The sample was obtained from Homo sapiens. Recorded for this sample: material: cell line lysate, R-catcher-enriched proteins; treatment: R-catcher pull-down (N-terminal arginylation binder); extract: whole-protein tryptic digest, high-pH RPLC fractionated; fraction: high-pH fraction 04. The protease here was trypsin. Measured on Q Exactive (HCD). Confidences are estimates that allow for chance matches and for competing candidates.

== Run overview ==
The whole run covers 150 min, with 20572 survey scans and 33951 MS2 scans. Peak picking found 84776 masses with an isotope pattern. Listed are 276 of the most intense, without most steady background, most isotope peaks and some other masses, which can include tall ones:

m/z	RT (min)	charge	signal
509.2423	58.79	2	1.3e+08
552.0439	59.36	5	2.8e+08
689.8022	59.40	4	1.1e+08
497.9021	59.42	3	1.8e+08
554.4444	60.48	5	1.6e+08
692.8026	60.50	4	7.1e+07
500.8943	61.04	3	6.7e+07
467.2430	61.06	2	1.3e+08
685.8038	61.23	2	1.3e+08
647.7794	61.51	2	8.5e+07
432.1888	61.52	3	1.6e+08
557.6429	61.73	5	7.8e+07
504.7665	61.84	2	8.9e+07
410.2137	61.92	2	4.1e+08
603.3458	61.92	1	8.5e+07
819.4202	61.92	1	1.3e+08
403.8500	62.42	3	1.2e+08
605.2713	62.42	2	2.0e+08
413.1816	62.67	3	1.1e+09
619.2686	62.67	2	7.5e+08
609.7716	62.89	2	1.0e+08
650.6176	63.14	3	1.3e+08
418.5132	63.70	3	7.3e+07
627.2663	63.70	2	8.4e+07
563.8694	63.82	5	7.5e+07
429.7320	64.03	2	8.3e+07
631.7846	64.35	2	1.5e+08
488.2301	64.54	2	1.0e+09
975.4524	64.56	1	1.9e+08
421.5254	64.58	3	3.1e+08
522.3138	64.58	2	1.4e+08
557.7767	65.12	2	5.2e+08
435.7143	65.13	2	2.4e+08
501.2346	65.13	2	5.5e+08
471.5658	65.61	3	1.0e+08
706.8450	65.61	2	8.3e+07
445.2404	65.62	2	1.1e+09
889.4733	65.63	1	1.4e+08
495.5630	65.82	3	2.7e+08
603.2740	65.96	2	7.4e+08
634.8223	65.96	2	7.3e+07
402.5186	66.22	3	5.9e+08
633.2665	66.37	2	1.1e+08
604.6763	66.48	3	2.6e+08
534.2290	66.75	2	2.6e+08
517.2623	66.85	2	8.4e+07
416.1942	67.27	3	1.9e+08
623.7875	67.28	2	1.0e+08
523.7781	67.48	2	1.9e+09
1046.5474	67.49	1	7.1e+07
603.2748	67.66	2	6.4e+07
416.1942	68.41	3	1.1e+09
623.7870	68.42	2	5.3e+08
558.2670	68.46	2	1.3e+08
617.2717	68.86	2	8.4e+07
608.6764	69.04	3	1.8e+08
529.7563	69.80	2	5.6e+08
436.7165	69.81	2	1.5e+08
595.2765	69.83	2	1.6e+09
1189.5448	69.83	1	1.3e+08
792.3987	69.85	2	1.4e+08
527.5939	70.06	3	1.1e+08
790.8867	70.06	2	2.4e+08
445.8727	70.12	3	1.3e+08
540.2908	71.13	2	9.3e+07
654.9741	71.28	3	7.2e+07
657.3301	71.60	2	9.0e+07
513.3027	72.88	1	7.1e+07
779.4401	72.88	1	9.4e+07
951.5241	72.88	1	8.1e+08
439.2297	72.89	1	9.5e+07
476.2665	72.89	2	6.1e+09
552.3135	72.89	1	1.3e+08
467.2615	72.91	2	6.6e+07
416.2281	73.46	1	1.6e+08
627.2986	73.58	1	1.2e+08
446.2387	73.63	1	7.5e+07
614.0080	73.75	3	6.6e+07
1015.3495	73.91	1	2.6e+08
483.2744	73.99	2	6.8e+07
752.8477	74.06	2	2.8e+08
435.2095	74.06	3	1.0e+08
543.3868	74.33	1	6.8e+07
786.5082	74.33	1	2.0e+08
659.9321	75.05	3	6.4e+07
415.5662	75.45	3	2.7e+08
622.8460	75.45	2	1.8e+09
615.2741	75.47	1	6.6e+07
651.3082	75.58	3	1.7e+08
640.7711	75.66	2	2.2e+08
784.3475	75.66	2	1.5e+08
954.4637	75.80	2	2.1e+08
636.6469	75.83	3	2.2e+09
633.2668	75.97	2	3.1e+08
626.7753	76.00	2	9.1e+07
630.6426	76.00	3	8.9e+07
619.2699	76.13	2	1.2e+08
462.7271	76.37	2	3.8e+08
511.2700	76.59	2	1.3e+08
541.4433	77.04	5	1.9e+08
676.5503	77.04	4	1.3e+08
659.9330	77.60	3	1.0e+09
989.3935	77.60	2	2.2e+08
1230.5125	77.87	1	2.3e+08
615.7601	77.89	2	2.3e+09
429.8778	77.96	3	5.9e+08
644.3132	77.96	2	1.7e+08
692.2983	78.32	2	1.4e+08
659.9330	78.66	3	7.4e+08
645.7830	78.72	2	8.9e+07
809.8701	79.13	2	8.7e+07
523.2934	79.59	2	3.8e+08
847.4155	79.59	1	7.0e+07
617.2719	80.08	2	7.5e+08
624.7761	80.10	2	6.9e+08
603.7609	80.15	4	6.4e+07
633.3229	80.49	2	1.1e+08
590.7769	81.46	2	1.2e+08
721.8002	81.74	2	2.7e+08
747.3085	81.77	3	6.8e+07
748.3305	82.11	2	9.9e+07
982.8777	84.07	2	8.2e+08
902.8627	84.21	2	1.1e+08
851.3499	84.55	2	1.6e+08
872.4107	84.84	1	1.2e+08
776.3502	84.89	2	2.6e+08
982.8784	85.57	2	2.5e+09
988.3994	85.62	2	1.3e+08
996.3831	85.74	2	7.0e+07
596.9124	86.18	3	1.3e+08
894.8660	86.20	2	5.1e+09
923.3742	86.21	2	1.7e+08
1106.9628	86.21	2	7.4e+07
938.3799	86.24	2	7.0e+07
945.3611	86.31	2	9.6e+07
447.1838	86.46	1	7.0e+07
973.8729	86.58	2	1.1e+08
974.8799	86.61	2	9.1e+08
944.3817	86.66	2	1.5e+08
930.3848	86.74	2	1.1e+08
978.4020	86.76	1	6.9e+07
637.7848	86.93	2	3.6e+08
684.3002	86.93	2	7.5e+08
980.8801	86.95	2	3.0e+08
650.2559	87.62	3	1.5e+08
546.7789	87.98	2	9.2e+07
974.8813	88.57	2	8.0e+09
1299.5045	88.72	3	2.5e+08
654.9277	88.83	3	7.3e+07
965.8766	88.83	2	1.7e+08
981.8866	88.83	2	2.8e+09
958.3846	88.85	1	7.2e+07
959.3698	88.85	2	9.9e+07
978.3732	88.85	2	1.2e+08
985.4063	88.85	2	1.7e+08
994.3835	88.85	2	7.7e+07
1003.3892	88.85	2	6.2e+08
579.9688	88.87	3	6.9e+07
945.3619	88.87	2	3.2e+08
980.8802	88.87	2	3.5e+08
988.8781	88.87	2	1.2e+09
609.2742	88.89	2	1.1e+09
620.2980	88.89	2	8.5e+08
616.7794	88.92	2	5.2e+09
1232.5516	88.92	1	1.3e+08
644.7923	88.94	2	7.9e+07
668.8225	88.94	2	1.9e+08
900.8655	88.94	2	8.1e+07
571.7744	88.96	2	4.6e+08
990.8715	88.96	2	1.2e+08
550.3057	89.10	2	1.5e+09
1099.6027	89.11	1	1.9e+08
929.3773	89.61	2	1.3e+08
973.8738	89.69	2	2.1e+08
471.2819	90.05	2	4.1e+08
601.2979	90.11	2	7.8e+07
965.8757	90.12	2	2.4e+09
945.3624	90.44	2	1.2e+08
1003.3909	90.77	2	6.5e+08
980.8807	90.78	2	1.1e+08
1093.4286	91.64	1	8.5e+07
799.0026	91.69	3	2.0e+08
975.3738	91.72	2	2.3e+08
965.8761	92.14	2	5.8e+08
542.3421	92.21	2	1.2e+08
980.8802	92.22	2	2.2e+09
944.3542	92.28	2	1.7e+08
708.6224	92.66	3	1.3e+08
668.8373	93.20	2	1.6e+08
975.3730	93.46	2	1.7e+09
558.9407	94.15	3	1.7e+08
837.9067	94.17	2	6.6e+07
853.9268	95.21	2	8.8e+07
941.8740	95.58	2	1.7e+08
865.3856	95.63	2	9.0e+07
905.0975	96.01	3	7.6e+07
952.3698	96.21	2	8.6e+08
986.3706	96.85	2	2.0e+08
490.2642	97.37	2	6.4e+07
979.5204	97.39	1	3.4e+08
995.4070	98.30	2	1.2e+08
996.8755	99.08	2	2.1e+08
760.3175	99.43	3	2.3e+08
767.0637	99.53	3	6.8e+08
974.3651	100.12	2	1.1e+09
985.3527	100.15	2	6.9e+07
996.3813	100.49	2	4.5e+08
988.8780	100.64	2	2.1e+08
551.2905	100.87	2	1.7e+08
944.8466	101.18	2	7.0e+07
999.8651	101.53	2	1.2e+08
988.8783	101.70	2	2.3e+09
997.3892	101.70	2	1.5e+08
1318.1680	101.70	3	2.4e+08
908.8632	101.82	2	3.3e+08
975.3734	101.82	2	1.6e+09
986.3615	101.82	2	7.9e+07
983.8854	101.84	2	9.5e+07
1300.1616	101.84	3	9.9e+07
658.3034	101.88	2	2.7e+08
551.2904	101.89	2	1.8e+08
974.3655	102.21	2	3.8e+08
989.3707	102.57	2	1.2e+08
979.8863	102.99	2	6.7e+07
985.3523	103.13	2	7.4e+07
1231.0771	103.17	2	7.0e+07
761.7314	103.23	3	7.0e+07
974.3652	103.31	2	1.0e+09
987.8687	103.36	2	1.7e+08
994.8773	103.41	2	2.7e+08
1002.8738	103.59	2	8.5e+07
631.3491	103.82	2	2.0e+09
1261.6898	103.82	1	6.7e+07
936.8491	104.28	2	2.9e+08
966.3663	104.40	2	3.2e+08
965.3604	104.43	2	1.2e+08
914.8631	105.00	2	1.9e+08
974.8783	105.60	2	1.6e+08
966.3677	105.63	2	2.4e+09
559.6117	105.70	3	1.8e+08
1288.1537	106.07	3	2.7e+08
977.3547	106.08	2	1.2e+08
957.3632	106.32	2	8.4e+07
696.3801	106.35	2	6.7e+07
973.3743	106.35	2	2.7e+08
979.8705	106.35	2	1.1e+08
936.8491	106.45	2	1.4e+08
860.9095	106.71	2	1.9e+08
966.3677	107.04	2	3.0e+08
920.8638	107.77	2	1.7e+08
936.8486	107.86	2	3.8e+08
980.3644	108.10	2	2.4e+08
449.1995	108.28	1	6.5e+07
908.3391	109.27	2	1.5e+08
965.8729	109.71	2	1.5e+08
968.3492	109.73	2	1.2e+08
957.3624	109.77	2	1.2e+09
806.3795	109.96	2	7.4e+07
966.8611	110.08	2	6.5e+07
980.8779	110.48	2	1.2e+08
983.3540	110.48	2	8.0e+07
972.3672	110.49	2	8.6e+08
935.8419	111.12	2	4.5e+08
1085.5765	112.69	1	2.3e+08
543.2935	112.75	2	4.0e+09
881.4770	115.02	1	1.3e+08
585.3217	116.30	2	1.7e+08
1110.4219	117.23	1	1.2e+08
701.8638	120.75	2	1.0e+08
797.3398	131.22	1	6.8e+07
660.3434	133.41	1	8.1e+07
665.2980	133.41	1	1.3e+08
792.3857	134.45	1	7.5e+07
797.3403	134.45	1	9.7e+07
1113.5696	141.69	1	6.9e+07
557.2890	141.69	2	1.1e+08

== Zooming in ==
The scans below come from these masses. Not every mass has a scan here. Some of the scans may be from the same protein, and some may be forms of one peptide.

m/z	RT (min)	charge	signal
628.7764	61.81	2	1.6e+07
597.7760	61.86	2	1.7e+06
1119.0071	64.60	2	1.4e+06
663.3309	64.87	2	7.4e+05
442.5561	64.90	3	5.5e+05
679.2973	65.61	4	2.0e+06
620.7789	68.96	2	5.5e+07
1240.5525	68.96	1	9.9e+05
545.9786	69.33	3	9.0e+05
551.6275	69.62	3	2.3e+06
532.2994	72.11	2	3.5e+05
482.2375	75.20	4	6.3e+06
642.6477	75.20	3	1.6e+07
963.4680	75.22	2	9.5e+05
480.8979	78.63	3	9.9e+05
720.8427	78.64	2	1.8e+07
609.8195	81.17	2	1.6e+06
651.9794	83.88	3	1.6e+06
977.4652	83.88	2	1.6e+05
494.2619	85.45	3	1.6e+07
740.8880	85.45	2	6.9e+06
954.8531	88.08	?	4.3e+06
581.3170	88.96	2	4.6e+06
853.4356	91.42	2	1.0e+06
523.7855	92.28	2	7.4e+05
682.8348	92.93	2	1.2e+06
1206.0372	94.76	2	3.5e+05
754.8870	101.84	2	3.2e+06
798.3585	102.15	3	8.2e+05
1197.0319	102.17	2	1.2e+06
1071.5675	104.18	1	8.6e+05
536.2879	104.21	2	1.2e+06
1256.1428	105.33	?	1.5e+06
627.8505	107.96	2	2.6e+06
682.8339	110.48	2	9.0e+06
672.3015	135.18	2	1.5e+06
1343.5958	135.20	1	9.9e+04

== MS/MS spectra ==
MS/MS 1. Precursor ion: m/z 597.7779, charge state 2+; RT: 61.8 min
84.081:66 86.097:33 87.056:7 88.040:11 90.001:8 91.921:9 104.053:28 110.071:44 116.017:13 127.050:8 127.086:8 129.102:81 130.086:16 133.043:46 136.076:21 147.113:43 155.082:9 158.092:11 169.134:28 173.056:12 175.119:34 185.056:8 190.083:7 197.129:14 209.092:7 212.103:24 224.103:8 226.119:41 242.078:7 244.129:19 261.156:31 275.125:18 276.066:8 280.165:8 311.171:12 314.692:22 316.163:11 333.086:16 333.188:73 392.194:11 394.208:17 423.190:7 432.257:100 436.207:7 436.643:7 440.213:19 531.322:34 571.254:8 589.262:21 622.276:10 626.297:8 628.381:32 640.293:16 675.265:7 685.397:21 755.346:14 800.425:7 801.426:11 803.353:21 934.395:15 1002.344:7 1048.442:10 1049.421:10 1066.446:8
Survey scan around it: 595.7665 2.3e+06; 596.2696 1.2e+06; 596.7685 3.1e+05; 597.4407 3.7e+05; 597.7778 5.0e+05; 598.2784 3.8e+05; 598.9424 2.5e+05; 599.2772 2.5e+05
Best match: KD(-18.01)VDEAYMNK
Probability correct: 90%
Peaks accounted for:
- 129.102: y1-18
- 84.081: imm(K-17)
- 147.113: y1
- 226.119: b2
- 261.156: y2
- 104.053: imm(M)
- 803.353: b7
- 136.076: imm(Y)
- 589.262: precursor-17^2
- 440.213: b4
- 244.129: y2-17
- 640.293: b6
- 130.086: y1-17
- 934.395: b8
- 755.346: y6
- 88.040: imm(D)
- 392.194: y3
- 622.276: b6-18
- 1049.421: y9-17
- 1048.442: b9
- 626.297: y5
- 1066.446: y9
- 423.190: b4-17
- 87.056: imm(N)
- 209.092: b2-17

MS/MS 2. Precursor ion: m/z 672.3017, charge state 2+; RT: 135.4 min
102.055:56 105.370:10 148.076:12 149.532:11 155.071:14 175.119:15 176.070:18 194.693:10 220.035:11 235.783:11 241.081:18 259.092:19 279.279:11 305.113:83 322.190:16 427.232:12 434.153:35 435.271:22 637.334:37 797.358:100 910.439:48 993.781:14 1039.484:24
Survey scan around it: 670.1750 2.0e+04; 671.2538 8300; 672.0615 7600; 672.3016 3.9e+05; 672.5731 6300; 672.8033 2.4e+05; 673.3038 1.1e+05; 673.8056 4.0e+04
Best match: (+27.99)-FEELC(+57.02)SDLFR
Probability correct: 90%
Peaks accounted for:
- 797.358: y6
- 305.113: b2
- 102.055: imm(E)
- 910.439: y7
- 637.334: y5
- 434.153: b3
- 1039.484: y8
- 435.271: y3
- 259.092: EE internal
- 241.081: EE-18 internal
- 176.070: b1
- 322.190: y2
- 175.119: y1
- 148.076: a1

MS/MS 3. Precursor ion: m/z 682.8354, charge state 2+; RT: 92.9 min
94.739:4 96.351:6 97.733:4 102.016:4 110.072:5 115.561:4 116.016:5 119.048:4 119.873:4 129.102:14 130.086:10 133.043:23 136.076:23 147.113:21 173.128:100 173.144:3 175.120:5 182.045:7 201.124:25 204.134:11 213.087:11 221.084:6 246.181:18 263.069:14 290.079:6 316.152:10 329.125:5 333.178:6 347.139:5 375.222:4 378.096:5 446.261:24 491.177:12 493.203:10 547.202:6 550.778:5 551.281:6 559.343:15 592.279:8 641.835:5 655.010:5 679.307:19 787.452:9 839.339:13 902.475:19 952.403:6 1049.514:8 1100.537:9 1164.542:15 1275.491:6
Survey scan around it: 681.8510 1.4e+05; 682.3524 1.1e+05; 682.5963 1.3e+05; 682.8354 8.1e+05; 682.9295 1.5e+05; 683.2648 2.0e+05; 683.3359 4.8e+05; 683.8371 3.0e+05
Best match: SLDM(+15.99)DS(+27.99)IIAEVK
Probability correct: 90%
Peaks accounted for:
- 173.128: a2
- 201.124: b2
- 446.261: y4
- 147.113: y1
- 902.475: y8
- 246.181: y2
- 559.343: y5
- 1164.542: y10
- 129.102: y1-18
- 263.069: DM(+15.99) internal
- 491.177: LDM(+15.99)D internal
- 316.152: b3
- 130.086: y1-17
- 1100.537: y10-64
- 787.452: y7
- 1049.514: y9
- 378.096: DM(+15.99)D internal
- 375.222: y3

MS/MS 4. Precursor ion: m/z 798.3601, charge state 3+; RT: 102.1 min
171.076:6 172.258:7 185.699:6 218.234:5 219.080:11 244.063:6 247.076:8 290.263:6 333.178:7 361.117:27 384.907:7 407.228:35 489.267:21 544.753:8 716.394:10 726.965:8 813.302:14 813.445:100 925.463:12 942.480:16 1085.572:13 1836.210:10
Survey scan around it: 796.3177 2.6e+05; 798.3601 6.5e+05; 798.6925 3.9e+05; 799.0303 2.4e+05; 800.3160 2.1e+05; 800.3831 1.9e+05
Best match: DMNLTGC(+57.02)LESGGSEEPGGIGVGEK
Probability correct: 90%
Peaks accounted for:
- 813.445: y9
- 407.228: y9^2
- 361.117: b3
- 489.267: y5
- 942.480: y10
- 925.463: y10-17
- 219.080: a2
- 716.394: y8
- 247.076: b2
- 333.178: y3

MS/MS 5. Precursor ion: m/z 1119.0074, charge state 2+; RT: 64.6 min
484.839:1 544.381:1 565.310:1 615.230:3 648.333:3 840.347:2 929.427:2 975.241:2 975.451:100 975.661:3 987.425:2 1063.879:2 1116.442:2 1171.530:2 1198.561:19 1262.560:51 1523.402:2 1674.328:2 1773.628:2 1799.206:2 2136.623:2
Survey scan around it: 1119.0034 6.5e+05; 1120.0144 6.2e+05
Best match: none found

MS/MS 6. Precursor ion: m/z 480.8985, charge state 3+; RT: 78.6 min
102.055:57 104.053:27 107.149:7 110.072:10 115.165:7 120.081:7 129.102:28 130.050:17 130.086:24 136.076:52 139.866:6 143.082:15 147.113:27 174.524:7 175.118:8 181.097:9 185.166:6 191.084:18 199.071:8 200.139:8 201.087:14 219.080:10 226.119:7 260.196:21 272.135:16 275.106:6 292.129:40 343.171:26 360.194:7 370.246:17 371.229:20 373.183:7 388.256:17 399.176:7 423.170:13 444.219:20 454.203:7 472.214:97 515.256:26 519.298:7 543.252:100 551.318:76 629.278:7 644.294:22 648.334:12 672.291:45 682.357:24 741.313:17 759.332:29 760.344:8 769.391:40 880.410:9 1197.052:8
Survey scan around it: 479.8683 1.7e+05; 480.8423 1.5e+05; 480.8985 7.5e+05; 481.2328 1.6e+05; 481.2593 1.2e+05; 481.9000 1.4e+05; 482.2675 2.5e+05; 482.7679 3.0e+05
Best match: (+27.99)-SRAEAESMYQIK
Probability correct: 85%
Alternative assignments: S(+27.99)RAEAESMYQIK [5%]
These differ only in where the modification sits.
Peaks accounted for, assuming the first:
- 543.252: b5
- 472.214: b4
- 551.318: y4
- 102.055: imm(E)
- 136.076: imm(Y)
- 672.291: b6
- 292.129: YQ internal
- 769.391: y6
- 759.332: b7
- 129.102: y1-18
- 104.053: imm(M)
- 147.113: y1
- 343.171: b3
- 515.256: a5
- 682.357: y5
- 130.086: y1-17
- 644.294: a6
- 260.196: y2
- 444.219: a4
- 371.229: y3-17
- 191.084: SM-28 internal
- 741.313: b7-18
- 370.246: y3-18
- 388.256: y3
- 272.135: b2
- 201.087: AE internal
- 423.170: MYQ internal
- 219.080: SM internal
- 454.203: b4-18

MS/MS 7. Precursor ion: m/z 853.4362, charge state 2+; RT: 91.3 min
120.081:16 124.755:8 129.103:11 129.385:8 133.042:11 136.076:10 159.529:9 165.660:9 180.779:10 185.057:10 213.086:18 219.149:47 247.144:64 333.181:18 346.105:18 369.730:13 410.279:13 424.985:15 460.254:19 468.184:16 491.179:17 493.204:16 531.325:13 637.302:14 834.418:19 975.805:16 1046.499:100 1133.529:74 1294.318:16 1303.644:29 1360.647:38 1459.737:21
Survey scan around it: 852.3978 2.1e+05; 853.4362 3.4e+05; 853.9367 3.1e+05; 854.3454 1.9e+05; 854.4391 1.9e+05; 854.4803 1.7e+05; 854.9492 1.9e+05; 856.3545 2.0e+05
Best match: VFVGGLSPDTSEEQIK
Probability correct: 90%
Peaks accounted for:
- 1046.499: y9
- 1133.529: y10
- 247.144: b2
- 219.149: a2
- 1360.647: y13
- 1303.644: y12
- 1459.737: y14
- 460.254: b5
- 834.418: y7
- 213.086: PD internal
- 120.081: imm(F)
- 129.103: y1-18

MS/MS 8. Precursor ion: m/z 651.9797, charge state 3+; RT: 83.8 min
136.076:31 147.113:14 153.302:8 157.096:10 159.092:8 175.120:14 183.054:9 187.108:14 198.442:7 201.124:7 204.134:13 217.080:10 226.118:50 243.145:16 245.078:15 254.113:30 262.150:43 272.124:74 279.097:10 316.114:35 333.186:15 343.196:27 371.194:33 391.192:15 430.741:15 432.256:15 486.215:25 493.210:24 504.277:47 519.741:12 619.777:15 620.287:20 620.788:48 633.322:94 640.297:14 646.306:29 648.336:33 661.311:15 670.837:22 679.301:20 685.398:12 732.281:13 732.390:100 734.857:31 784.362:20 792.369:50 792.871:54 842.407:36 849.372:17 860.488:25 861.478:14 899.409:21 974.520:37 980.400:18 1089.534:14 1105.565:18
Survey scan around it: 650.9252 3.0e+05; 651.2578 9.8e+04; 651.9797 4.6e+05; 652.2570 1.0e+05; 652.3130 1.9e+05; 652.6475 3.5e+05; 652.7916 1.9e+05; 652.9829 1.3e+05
Best match: (+27.99)-KDVDEAYMNKVELESR
Probability correct: 90%
Peaks accounted for:
- 732.390: y6
- 633.322: y5
- 272.124: b2
- 792.871: y13^2 isotope
- 792.369: y13^2
- 504.277: y4
- 262.150: y2
- 974.520: y8
- 316.114: DEA internal
- 371.194: b3
- 734.857: y12^2
- 136.076: imm(Y)
- 254.113: b2-18
- 646.306: precursor-17^3
- 343.196: a3
- 860.488: y7
- 486.215: b4
- 899.409: y15^2
- 980.400: b8
- 1105.565: y9
- 849.372: b7
- 243.145: NK internal
- 430.741: y7^2
- 661.311: b11^2
- 245.078: DE internal
- 391.192: y3
- 175.120: y1
- 157.096: b1
- 217.080: ES internal

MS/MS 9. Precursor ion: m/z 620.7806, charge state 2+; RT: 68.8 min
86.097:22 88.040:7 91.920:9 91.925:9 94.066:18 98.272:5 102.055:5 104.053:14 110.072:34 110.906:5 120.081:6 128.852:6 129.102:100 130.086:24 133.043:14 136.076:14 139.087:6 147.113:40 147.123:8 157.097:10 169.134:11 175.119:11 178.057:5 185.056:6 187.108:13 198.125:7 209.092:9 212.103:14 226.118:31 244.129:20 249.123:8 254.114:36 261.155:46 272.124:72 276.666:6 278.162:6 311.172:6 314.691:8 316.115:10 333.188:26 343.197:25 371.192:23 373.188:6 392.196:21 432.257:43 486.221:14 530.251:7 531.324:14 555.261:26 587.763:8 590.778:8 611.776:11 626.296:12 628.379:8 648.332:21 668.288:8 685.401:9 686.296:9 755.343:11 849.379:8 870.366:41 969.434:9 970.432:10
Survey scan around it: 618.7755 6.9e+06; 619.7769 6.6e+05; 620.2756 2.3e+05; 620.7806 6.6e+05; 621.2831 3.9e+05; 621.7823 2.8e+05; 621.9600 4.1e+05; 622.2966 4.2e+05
Relative to scan 8, the neutral mass is about 713.37 Da lighter. The peaks in common include scan 8's b1, b2, b3 and b4. Shifted by that mass: scan 8's y7 to 147.113 (y1 here), y8 to 261.155 (y2 here), y9 to 392.196 (y3 here).
Best match: (+27.99)-KDVDEAYMNK
Probability correct: 90%
Peaks accounted for:
- 129.102: a1
- 272.124: b2
- 261.155: y2
- 870.366: y7
- 147.113: y1
- 254.114: b2-18
- 555.261: y4
- 343.197: a3
- 130.086: y1-17
- 371.192: b3
- 392.196: y3
- 244.129: a2
- 104.053: imm(M)
- 136.076: imm(Y)
- 486.221: b4
- 626.296: y5
- 611.776: precursor-18^2
- 755.343: y6
- 316.115: DEA internal
- 970.432: y8 isotope
- 157.097: b1
- 686.296: b6
- 969.434: y8
- 668.288: b6-18
- 88.040: imm(D)
- 102.055: imm(E)

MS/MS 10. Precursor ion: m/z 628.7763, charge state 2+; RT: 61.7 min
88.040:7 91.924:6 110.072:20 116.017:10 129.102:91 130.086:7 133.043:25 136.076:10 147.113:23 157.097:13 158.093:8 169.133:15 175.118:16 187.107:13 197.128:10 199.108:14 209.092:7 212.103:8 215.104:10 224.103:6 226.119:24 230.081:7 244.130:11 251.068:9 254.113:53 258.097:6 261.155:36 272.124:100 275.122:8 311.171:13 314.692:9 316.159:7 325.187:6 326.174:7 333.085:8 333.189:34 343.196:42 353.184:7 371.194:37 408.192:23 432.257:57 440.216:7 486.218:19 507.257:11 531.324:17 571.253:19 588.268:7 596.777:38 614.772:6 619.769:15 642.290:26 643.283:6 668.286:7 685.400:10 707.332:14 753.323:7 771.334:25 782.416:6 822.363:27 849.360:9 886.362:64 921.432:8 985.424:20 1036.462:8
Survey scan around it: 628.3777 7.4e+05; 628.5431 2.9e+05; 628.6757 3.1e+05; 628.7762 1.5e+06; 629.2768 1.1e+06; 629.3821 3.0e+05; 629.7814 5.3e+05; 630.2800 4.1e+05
Against scan 9, this peptide measures about 15.99 Da heavier. Recurring here: scan 9's b1, b2, b3, b4, y1 and y2. Moved by the same mass: that scan's y3 to 408.192, y4 to 571.253, y5 to 642.290, y6 to 771.334, y7 to 886.362.
Best match: (+27.99)-KDVDEAYM(+15.99)NK
Probability correct: 90%
Peaks accounted for:
- 272.124: b2
- 129.102: a1
- 886.362: y7
- 254.113: b2-18
- 343.196: a3
- 596.777: precursor-64^2
- 371.194: b3
- 261.155: y2
- 822.363: y7-64
- 642.290: y5
- 771.334: y6
- 408.192: y3
- 147.113: y1
- 985.424: y8
- 571.253: y4
- 486.218: b4
- 619.769: precursor-18^2
- 707.332: y6-64
- 187.107: DV-28 internal
- 157.097: b1
- 244.130: a2
- 507.257: y4-64
- 136.076: imm(Y)
- 215.104: DV internal
- 849.360: b7
- 921.432: y8-64
- 1036.462: y9-64
- 353.184: b3-18
- 88.040: imm(D)
- 668.286: b6-18
- 130.086: y1-17
- 753.323: y6-18

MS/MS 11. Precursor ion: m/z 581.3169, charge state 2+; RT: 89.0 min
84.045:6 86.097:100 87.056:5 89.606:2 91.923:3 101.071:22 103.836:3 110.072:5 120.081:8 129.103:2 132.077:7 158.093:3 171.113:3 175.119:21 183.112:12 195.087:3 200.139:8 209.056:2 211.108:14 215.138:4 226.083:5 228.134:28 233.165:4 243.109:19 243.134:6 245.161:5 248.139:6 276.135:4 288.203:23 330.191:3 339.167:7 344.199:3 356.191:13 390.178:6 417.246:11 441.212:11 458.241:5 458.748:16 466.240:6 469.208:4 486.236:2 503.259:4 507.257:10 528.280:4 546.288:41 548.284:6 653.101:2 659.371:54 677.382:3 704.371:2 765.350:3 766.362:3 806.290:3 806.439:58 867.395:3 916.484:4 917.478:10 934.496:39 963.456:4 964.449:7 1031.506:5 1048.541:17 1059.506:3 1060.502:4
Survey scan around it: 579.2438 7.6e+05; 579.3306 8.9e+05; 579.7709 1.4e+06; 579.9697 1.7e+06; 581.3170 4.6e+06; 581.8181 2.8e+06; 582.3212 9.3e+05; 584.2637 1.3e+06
Best match: INQFIEEIR
Probability correct: 99%
Peaks accounted for:
- 86.097: imm(L/I)
- 806.439: y6
- 659.371: y5
- 546.288: y4
- 934.496: y7
- 228.134: b2
- 288.203: y2
- 101.071: imm(Q)
- 175.119: y1
- 243.109: NQ internal
- 1048.541: y8
- 458.748: y7-18^2
- 211.108: b2-17
- 356.191: b3
- 417.246: y3
- 917.478: y7-17
- 200.139: a2
- 120.081: imm(F)
- 339.167: b3-17
- 243.134: IE internal
- 84.045: imm(E-18)
- 390.178: NQF internal
- 248.139: QF-28 internal
- 87.056: imm(N)
- 1031.506: y8-17
- 276.135: QF internal
- 916.484: y7-18
- 215.138: IE-28 internal
- 503.259: b4
- 528.280: y4-18
- 158.093: y1-17
- 330.191: y5^2
- 486.236: b4-17

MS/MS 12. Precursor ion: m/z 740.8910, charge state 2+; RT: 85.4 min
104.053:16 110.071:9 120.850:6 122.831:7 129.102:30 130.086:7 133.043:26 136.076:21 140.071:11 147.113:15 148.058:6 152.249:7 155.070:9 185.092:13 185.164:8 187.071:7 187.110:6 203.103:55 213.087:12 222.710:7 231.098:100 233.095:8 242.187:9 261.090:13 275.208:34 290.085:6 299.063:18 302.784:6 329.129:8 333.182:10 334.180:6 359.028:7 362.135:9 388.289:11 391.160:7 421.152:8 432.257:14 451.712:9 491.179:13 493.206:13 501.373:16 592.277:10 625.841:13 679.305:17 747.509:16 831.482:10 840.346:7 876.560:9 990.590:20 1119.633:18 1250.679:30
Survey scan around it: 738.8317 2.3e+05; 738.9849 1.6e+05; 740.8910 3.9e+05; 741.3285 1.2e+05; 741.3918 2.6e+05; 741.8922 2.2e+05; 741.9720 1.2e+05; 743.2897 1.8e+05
Best match: TEMENEFVLIKK
Probability correct: 99%
Peaks accounted for:
- 231.098: b2
- 203.103: a2
- 275.208: y2
- 1250.679: y10
- 129.102: y1-18
- 990.590: y8
- 1119.633: y9
- 104.053: imm(M)
- 747.509: y6
- 501.373: y4
- 147.113: y1
- 491.179: b4
- 625.841: y10^2
- 261.090: EM internal
- 213.087: b2-18
- 388.289: y3
- 242.187: IK internal
- 876.560: y7
- 362.135: b3
- 233.095: EM-28 internal
- 391.160: NEF internal
- 130.086: y1-17

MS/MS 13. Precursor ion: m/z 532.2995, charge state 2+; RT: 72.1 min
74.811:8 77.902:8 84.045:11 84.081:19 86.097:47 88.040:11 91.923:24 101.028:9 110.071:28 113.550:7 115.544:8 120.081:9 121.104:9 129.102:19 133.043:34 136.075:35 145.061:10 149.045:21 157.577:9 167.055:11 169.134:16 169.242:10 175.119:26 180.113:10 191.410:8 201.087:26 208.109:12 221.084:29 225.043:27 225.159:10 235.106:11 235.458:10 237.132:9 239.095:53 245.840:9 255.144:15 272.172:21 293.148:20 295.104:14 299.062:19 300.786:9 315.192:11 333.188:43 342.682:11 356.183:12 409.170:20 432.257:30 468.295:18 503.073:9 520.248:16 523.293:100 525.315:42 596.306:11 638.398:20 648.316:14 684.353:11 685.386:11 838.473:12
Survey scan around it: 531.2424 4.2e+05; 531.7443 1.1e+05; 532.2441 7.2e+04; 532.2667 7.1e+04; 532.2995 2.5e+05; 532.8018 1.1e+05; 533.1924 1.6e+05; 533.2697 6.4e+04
Best match: QPAELGPVPR
Probability correct: 99%
Peaks accounted for:
- 523.293: precursor-18^2
- 86.097: imm(L/I)
- 525.315: y5
- 175.119: y1
- 272.172: y2
- 638.398: y6
- 409.170: b4-17
- 468.295: y4
- 255.144: y2-17
- 208.109: b2-18
- 838.473: y8
- 84.045: imm(E-18)
- 596.306: b6

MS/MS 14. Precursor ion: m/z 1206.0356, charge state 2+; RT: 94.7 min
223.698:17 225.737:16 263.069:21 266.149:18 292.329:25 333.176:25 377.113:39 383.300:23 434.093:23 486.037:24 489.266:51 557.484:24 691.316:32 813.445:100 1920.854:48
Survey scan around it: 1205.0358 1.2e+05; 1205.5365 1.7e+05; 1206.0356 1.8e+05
Best match: DM(+15.99)NLTGC(+57.02)LESGGSEEPGGIGVGEK isolated at M+2
Probability correct: 60%
Peaks accounted for:
- 813.445: y9
- 489.266: y5
- 377.113: b3
- 333.176: y3
- 263.069: b2

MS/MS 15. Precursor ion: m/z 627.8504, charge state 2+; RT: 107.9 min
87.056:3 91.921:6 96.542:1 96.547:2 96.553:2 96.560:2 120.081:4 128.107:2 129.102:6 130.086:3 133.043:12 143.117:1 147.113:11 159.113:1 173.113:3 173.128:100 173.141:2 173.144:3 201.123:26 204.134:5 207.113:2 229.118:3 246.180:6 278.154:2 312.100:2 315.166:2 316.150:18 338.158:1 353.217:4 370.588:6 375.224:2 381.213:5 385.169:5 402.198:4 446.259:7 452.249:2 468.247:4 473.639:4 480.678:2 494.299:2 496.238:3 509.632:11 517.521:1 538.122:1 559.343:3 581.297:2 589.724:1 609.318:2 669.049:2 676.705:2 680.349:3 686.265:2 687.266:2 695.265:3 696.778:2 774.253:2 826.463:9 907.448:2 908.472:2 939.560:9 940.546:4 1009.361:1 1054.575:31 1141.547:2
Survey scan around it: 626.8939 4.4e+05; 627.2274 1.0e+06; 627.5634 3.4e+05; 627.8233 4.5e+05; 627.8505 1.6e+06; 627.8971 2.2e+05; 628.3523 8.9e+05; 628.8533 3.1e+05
Best match: SLDLD(-18.01)GIIAEVK
Probability correct: 85%
Peaks accounted for:
- 173.128: a2
- 1054.575: y10
- 201.123: b2
- 316.150: b3
- 147.113: y1
- 939.560: y9
- 826.463: y8
- 446.259: y4
- 129.102: y1-18
- 246.180: y2
- 381.213: LD(-18.01)GI internal
- 130.086: y1-17
- 559.343: y5
- 229.118: LD internal
- 375.224: y3

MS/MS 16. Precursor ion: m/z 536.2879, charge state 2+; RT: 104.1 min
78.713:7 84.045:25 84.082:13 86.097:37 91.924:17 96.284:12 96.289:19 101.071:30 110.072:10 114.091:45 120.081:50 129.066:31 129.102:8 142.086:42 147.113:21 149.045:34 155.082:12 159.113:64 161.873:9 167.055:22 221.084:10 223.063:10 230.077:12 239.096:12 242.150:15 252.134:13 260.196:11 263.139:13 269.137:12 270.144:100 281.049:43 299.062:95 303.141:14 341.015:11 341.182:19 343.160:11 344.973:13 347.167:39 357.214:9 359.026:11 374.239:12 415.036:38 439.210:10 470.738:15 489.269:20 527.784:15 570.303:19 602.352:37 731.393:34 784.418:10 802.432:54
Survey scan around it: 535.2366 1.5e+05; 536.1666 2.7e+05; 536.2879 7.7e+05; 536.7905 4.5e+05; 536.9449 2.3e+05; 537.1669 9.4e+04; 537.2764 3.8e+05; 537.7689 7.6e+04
Best match: (+27.99)-LQAEIDNIK
Probability correct: 90%
Peaks accounted for:
- 270.144: b2
- 802.432: y7
- 114.091: a1
- 142.086: b1
- 86.097: imm(L/I)
- 602.352: y5
- 731.393: y6
- 101.071: imm(Q)
- 84.045: imm(E-18)
- 147.113: y1
- 489.269: y4
- 341.182: b3
- 242.150: a2
- 84.082: imm(K-17)
- 252.134: b2-18
- 374.239: y3
- 343.160: IDN internal
- 260.196: y2
- 784.418: y7-18
- 357.214: y3-17
- 129.102: y1-18

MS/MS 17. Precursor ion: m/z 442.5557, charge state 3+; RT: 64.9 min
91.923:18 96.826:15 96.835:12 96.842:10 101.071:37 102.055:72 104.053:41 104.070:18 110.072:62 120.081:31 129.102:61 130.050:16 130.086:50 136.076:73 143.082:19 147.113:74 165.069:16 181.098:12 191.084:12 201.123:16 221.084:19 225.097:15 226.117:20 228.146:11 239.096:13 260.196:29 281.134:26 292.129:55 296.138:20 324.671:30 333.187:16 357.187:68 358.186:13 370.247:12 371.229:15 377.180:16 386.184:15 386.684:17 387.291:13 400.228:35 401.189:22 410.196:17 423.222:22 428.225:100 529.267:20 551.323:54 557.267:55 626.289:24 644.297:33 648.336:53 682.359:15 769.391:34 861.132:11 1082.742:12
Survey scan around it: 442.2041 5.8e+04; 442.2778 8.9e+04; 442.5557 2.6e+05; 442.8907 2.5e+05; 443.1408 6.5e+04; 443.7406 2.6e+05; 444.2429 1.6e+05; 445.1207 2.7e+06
Compared with scan 6, the neutral mass is about 115.03 Da lighter. Shared peaks include scan 6's y1, y2, y4, y5 and y6. Shifted by that mass: that scan's b3 to 228.146 (b2 here), b4 to 357.187 (b3 here), b5 to 428.225 (b4 here), b6 to 557.267 (b5 here), b7 to 644.297 (b6 here).
Best match: RAEAESMYQIK
Probability correct: 99%
Peaks accounted for:
- 428.225: b4
- 147.113: y1
- 136.076: imm(Y)
- 102.055: imm(E)
- 357.187: b3
- 129.102: y1-18
- 292.129: YQ internal
- 557.267: b5
- 551.323: y4
- 130.086: y1-17
- 104.053: imm(M)
- 101.071: imm(Q)
- 400.228: a4
- 769.391: y6
- 644.297: b6
- 260.196: y2
- 626.289: b6-18
- 682.359: y5
- 371.229: y3-17
- 370.247: y3-18
- 228.146: b2

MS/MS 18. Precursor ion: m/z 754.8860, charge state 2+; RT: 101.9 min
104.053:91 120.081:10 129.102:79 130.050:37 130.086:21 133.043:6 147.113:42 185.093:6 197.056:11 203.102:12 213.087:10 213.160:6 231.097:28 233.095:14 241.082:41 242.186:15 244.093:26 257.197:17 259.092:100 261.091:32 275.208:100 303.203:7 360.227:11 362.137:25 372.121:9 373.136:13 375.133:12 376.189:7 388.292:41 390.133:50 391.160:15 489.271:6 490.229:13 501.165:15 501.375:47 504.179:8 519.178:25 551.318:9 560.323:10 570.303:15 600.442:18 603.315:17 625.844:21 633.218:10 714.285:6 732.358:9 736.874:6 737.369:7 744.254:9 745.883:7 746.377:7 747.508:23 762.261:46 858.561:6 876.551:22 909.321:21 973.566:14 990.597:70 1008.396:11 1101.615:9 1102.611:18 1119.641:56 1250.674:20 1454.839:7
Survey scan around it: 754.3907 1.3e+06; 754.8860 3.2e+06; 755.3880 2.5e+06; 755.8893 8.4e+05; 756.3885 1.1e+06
Against scan 12, the neutral mass is about 27.99 Da heavier. Shared peaks include scan 12's y3, y4, y6, y7, y8, y9, y10 and y10^2. Shifted by that mass: scan 12's b2 to 259.092, b3 to 390.133, b4 to 519.178.
Best match: (+27.99)-TEMENEFVLIKK
Probability correct: 90%
Peaks accounted for:
- 275.208: y2
- 259.092: b2
- 104.053: imm(M)
- 129.102: y1-18
- 990.597: y8
- 1119.641: y9
- 390.133: b3
- 501.375: y4
- 762.261: b6
- 147.113: y1
- 241.082: b2-18
- 388.292: y3
- 130.050: b1
- 261.091: EM internal
- 231.097: a2
- 244.093: EN internal
- 362.137: a3
- 519.178: b4
- 747.508: y6
- 876.551: y7
- 625.844: y10^2
- 130.086: y1-17
- 909.321: b7
- 1250.674: y10
- 600.442: y5
- 1102.611: y9-17
- 257.197: y2-18
- 391.160: NEF internal
- 242.186: IK internal
- 501.165: b4-18
- 233.095: EM-28 internal
- 973.566: y8-17
- 490.229: NEFV internal
- 373.136: ENE internal
- 375.133: MEN internal
- 360.227: FVL internal
- 1008.396: b8
- 120.081: imm(F)
- 560.323: y9^2
- 633.218: b5
- 551.318: y9-18^2
- 372.121: b3-18
- 744.254: b6-18
- 504.179: EMEN internal
- 376.189: EFV internal
- 746.377: precursor-17^2
- 745.883: precursor-18^2
- 489.271: EFVL internal
- 213.160: VL internal

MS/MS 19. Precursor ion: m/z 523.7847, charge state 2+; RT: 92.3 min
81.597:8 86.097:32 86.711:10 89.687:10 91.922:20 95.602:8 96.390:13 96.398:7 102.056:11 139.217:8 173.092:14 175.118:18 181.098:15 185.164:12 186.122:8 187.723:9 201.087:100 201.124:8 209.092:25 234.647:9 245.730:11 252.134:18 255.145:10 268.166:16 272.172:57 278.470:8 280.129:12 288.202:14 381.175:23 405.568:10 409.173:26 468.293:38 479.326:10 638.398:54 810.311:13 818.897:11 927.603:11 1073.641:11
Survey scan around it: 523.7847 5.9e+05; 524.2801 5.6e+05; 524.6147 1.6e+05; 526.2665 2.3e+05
Compared with scan 13, this peptide measures about 17.03 Da lighter. Recurring here: scan 13's y1, y2, y4 and y6.
Best match: (-17.03)-QPAELGPVPR
Probability correct: 99%
Peaks accounted for:
- 201.087: AE internal
- 272.172: y2
- 638.398: y6
- 468.293: y4
- 86.097: imm(L/I)
- 409.173: b4
- 209.092: b2
- 381.175: a4
- 252.134: a3
- 175.118: y1
- 268.166: LGP internal
- 181.098: a2
- 173.092: AE-28 internal
- 280.129: b3
- 102.056: imm(E)
- 255.145: y2-17

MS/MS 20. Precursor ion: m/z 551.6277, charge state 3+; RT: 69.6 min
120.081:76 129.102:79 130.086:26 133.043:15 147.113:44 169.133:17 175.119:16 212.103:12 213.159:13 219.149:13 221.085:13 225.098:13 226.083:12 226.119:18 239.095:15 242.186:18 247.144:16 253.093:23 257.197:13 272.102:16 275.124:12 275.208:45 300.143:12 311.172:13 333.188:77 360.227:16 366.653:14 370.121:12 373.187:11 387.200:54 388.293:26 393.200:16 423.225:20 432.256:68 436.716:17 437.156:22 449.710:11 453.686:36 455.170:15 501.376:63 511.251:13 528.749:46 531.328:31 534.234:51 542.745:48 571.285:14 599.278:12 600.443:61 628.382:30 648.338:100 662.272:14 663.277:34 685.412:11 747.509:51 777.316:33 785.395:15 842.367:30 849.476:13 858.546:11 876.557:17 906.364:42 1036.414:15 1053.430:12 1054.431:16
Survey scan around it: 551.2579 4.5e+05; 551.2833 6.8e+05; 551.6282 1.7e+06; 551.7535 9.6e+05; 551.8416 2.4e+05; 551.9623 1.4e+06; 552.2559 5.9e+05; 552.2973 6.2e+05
Against scan 12, the neutral mass is about 172.09 Da heavier. The peaks in common include scan 12's y1, y2, y3, y4, y6 and y7. Shifted by that mass: scan 12's b3 to 534.234 (b4 here), b4 to 663.277 (b5 here).
Best match: RTEM(+15.99)ENEFVLIKK
Probability correct: 99%
Peaks accounted for:
- 129.102: y1-18
- 120.081: imm(F)
- 501.376: y4
- 600.443: y5
- 387.200: b3
- 747.509: y6
- 534.234: b4
- 275.208: y2
- 147.113: y1
- 906.364: b7
- 453.686: b7^2
- 663.277: b5
- 777.316: b6
- 842.367: b7-64
- 388.293: y3
- 130.086: y1-17
- 876.557: y7
- 360.227: FVL internal
- 1036.414: b8-17
- 257.197: y2-18
- 1053.430: b8
- 599.278: b5-64
- 858.546: y7-18

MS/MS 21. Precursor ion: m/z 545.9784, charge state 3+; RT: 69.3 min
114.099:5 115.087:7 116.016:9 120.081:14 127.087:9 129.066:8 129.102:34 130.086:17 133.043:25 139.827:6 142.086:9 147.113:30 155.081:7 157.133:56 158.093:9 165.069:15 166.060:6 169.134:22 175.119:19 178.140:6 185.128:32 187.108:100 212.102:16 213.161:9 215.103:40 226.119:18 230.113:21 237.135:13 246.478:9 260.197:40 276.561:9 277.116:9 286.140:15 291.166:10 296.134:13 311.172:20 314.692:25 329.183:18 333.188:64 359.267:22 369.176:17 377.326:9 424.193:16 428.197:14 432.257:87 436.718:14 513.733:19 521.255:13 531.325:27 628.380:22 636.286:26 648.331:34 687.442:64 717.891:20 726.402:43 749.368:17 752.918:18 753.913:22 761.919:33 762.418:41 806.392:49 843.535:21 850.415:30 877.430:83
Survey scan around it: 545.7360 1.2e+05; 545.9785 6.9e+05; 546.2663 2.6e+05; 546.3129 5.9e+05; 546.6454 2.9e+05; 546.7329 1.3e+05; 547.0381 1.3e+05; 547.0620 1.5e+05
Best match: IATGHGQQGVTQVVLK
Probability correct: 95%
Peaks accounted for:
- 687.442: y6
- 157.133: a2
- 726.402: y14^2
- 762.418: y15^2 isotope
- 260.197: y2
- 129.102: y1-18
- 761.919: y15^2
- 185.128: b2
- 850.415: b9
- 147.113: y1
- 359.267: y3
- 843.535: y8
- 230.113: ATG internal
- 311.172: VTQ-18 internal
- 717.891: y14-17^2
- 329.183: VTQ internal
- 752.918: y15-18^2
- 130.086: y1-17
- 212.102: ATG-18 internal
- 296.134: TGH internal

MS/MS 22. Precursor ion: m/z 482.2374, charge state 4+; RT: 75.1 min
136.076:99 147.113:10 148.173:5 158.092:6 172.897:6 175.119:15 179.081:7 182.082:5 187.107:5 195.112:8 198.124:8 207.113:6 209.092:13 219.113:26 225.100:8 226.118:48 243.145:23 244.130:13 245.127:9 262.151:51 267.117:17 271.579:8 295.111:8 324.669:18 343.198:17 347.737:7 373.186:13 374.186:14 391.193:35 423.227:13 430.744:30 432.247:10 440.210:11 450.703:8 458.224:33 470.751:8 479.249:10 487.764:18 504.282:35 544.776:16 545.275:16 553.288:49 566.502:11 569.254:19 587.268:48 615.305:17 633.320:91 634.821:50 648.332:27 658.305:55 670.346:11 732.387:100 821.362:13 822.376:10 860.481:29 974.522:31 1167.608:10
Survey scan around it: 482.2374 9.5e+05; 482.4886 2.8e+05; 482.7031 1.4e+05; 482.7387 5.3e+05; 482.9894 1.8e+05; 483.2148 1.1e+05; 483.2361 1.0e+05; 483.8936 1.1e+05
Relative to scan 8, the neutral mass is about 28.00 Da lighter. The peaks in common include scan 8's y2, y3, y4, y5, y6, y7, y7^2 and y8. Moved by the same mass: scan 8's b2 to 244.130, b3 to 343.198, b4 to 458.224, b7 to 821.362.
Best match: KDVDEAYMNKVELESR
Probability correct: 99%
Peaks accounted for:
- 732.387: y6
- 136.076: imm(Y)
- 633.320: y5
- 658.305: b6
- 262.151: y2
- 634.821: y10^2
- 553.288: y9^2
- 226.118: b2-18
- 587.268: b5
- 504.282: y4
- 391.193: y3
- 458.224: b4
- 974.522: y8
- 430.744: y7^2
- 860.481: y7
- 243.145: NK internal
- 569.254: b5-18
- 487.764: y8^2
- 343.198: b3
- 615.305: y5-18
- 267.117: YM-28 internal
- 545.275: y9-17^2 isotope
- 544.776: y9-17^2
- 175.119: y1
- 374.186: MNK internal
- 244.130: b2
- 821.362: b7
- 373.186: y3-18
- 670.346: y11^2
- 440.210: b4-18
- 479.249: y8-17^2
- 245.127: y2-17
- 295.111: YM internal
- 158.092: y1-17

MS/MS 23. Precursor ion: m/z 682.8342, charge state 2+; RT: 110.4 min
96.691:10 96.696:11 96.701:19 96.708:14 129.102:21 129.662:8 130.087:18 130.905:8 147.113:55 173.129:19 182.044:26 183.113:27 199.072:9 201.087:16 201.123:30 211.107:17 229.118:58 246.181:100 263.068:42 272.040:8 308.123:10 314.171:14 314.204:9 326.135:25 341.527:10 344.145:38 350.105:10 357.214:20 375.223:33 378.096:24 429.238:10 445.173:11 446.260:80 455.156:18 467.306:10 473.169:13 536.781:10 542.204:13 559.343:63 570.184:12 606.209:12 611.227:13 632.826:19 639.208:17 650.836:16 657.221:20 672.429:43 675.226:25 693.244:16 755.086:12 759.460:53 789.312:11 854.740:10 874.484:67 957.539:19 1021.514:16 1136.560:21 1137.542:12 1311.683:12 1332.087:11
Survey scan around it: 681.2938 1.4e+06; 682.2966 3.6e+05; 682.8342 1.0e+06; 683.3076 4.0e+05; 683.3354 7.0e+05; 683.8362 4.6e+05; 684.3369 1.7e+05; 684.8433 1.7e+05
The same precursor as scan 3, but 17 min later. A modification may sit on another residue here, which would move the fragments between the two sites. The peaks in common include that scan's y1, y2, y3, y4 and y5.
Best match: (+27.99)-SLDM(+15.99)DSIIAEVK
Probability correct: 80%
Alternative assignments: S(+27.99)LDM(+15.99)DSIIAEVK [5%]
These differ only in where the modification sits.
Peaks accounted for, assuming the first:
- 246.181: y2
- 446.260: y4
- 874.484: y8
- 559.343: y5
- 229.118: b2
- 147.113: y1
- 759.460: y7
- 672.429: y6
- 263.068: DM(+15.99) internal
- 344.145: b3
- 375.223: y3
- 201.123: a2
- 326.135: b3-18
- 675.226: b6-18
- 378.096: DM(+15.99)D internal
- 1136.560: y10
- 129.102: y1-18
- 357.214: y3-18
- 130.087: y1-17
- 211.107: b2-18
- 650.836: precursor-64^2
- 201.087: AE internal
- 1021.514: y9
- 693.244: b6
- 314.171: IAE internal
- 473.169: b4-18
- 606.209: b5
- 429.238: y4-17

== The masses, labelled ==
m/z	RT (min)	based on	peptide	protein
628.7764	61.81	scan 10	(+27.99)-KDVDEAYM(+15.99)NK	KRT8 (or a close relative)
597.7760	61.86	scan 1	KD(-18.01)VDEAYMNK	KRT8 (or a close relative)
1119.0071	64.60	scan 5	unknown	-
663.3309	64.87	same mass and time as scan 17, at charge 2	RAEAESMYQIK	KRT8 (or a close relative)
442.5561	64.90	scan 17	RAEAESMYQIK	KRT8 (or a close relative)
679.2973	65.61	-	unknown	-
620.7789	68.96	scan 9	(+27.99)-KDVDEAYMNK	KRT8 (or a close relative)
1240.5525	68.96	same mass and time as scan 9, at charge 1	(+27.99)-KDVDEAYMNK	KRT8 (or a close relative)
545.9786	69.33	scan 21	IATGHGQQGVTQVVLK	HCFC1
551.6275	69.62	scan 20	RTEM(+15.99)ENEFVLIKK	KRT8 (or a close relative)
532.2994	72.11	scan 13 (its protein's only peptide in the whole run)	QPAELGPVPR	PIDD1 (rests on one peptide)
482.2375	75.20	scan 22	KDVDEAYMNKVELESR	KRT8 (or a close relative)
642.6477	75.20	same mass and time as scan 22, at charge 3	KDVDEAYMNKVELESR	KRT8 (or a close relative)
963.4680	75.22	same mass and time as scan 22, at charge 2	KDVDEAYMNKVELESR	KRT8 (or a close relative)
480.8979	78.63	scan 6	(+27.99)-SRAEAESMYQIK (site uncertain)	KRT8 (or a close relative)
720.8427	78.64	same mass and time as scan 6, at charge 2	(+27.99)-SRAEAESMYQIK (site uncertain)	KRT8 (or a close relative)
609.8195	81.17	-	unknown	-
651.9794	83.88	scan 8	(+27.99)-KDVDEAYMNKVELESR	KRT8 (or a close relative)
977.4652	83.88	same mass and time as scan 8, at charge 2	(+27.99)-KDVDEAYMNKVELESR	KRT8 (or a close relative)
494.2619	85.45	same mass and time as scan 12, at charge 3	TEMENEFVLIKK	KRT8 (or a close relative)
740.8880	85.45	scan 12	TEMENEFVLIKK	KRT8 (or a close relative)
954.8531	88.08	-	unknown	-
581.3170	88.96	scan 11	INQFIEEIR	IFT74
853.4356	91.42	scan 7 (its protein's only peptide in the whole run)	VFVGGLSPDTSEEQIK	HNRNPDL (rests on one peptide)
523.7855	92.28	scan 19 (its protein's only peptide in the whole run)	(-17.03)-QPAELGPVPR	PIDD1 (rests on one peptide)
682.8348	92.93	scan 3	SLDM(+15.99)DS(+27.99)IIAEVK	KRT8 (or a close relative)
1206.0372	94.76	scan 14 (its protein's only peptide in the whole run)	DM(+15.99)NLTGC(+57.02)LESGGSEEPGGIGVGEK isolated at M+2 (uncertain)	TNKS1BP1, if the peptide is right (rests on one peptide)
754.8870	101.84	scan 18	(+27.99)-TEMENEFVLIKK	KRT8 (or a close relative)
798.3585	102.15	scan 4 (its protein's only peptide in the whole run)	DMNLTGC(+57.02)LESGGSEEPGGIGVGEK	TNKS1BP1 (rests on one peptide)
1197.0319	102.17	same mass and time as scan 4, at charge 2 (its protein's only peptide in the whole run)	DMNLTGC(+57.02)LESGGSEEPGGIGVGEK	TNKS1BP1 (rests on one peptide)
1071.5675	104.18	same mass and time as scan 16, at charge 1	(+27.99)-LQAEIDNIK	KRT7 (or a close relative)
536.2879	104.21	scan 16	(+27.99)-LQAEIDNIK	KRT7 (or a close relative)
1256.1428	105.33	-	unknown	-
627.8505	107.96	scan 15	SLDLD(-18.01)GIIAEVK	KRT7 (or a close relative)
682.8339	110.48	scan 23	(+27.99)-SLDM(+15.99)DSIIAEVK (site uncertain)	KRT8 (or a close relative)
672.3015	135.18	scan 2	(+27.99)-FEELC(+57.02)SDLFR	HSPA1A (or a close relative)
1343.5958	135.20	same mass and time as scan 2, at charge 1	(+27.99)-FEELC(+57.02)SDLFR	HSPA1A (or a close relative)

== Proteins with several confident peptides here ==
- Scans 1, 3, 6, 8, 9, 10, 12, 17, 18, 20, 22 and 23: 7 peptides of Keratin, type II cytoskeletal 8 (KRT8, P05787). These scans cover residues 186-213, 253-264 and 274-285 of its 483 residues.
- Scans 15 and 16: 2 peptides of Keratin, type II cytoskeletal 7 (KRT7, P08729). These scans cover residues 254-265 and 318-326 of its 469 residues.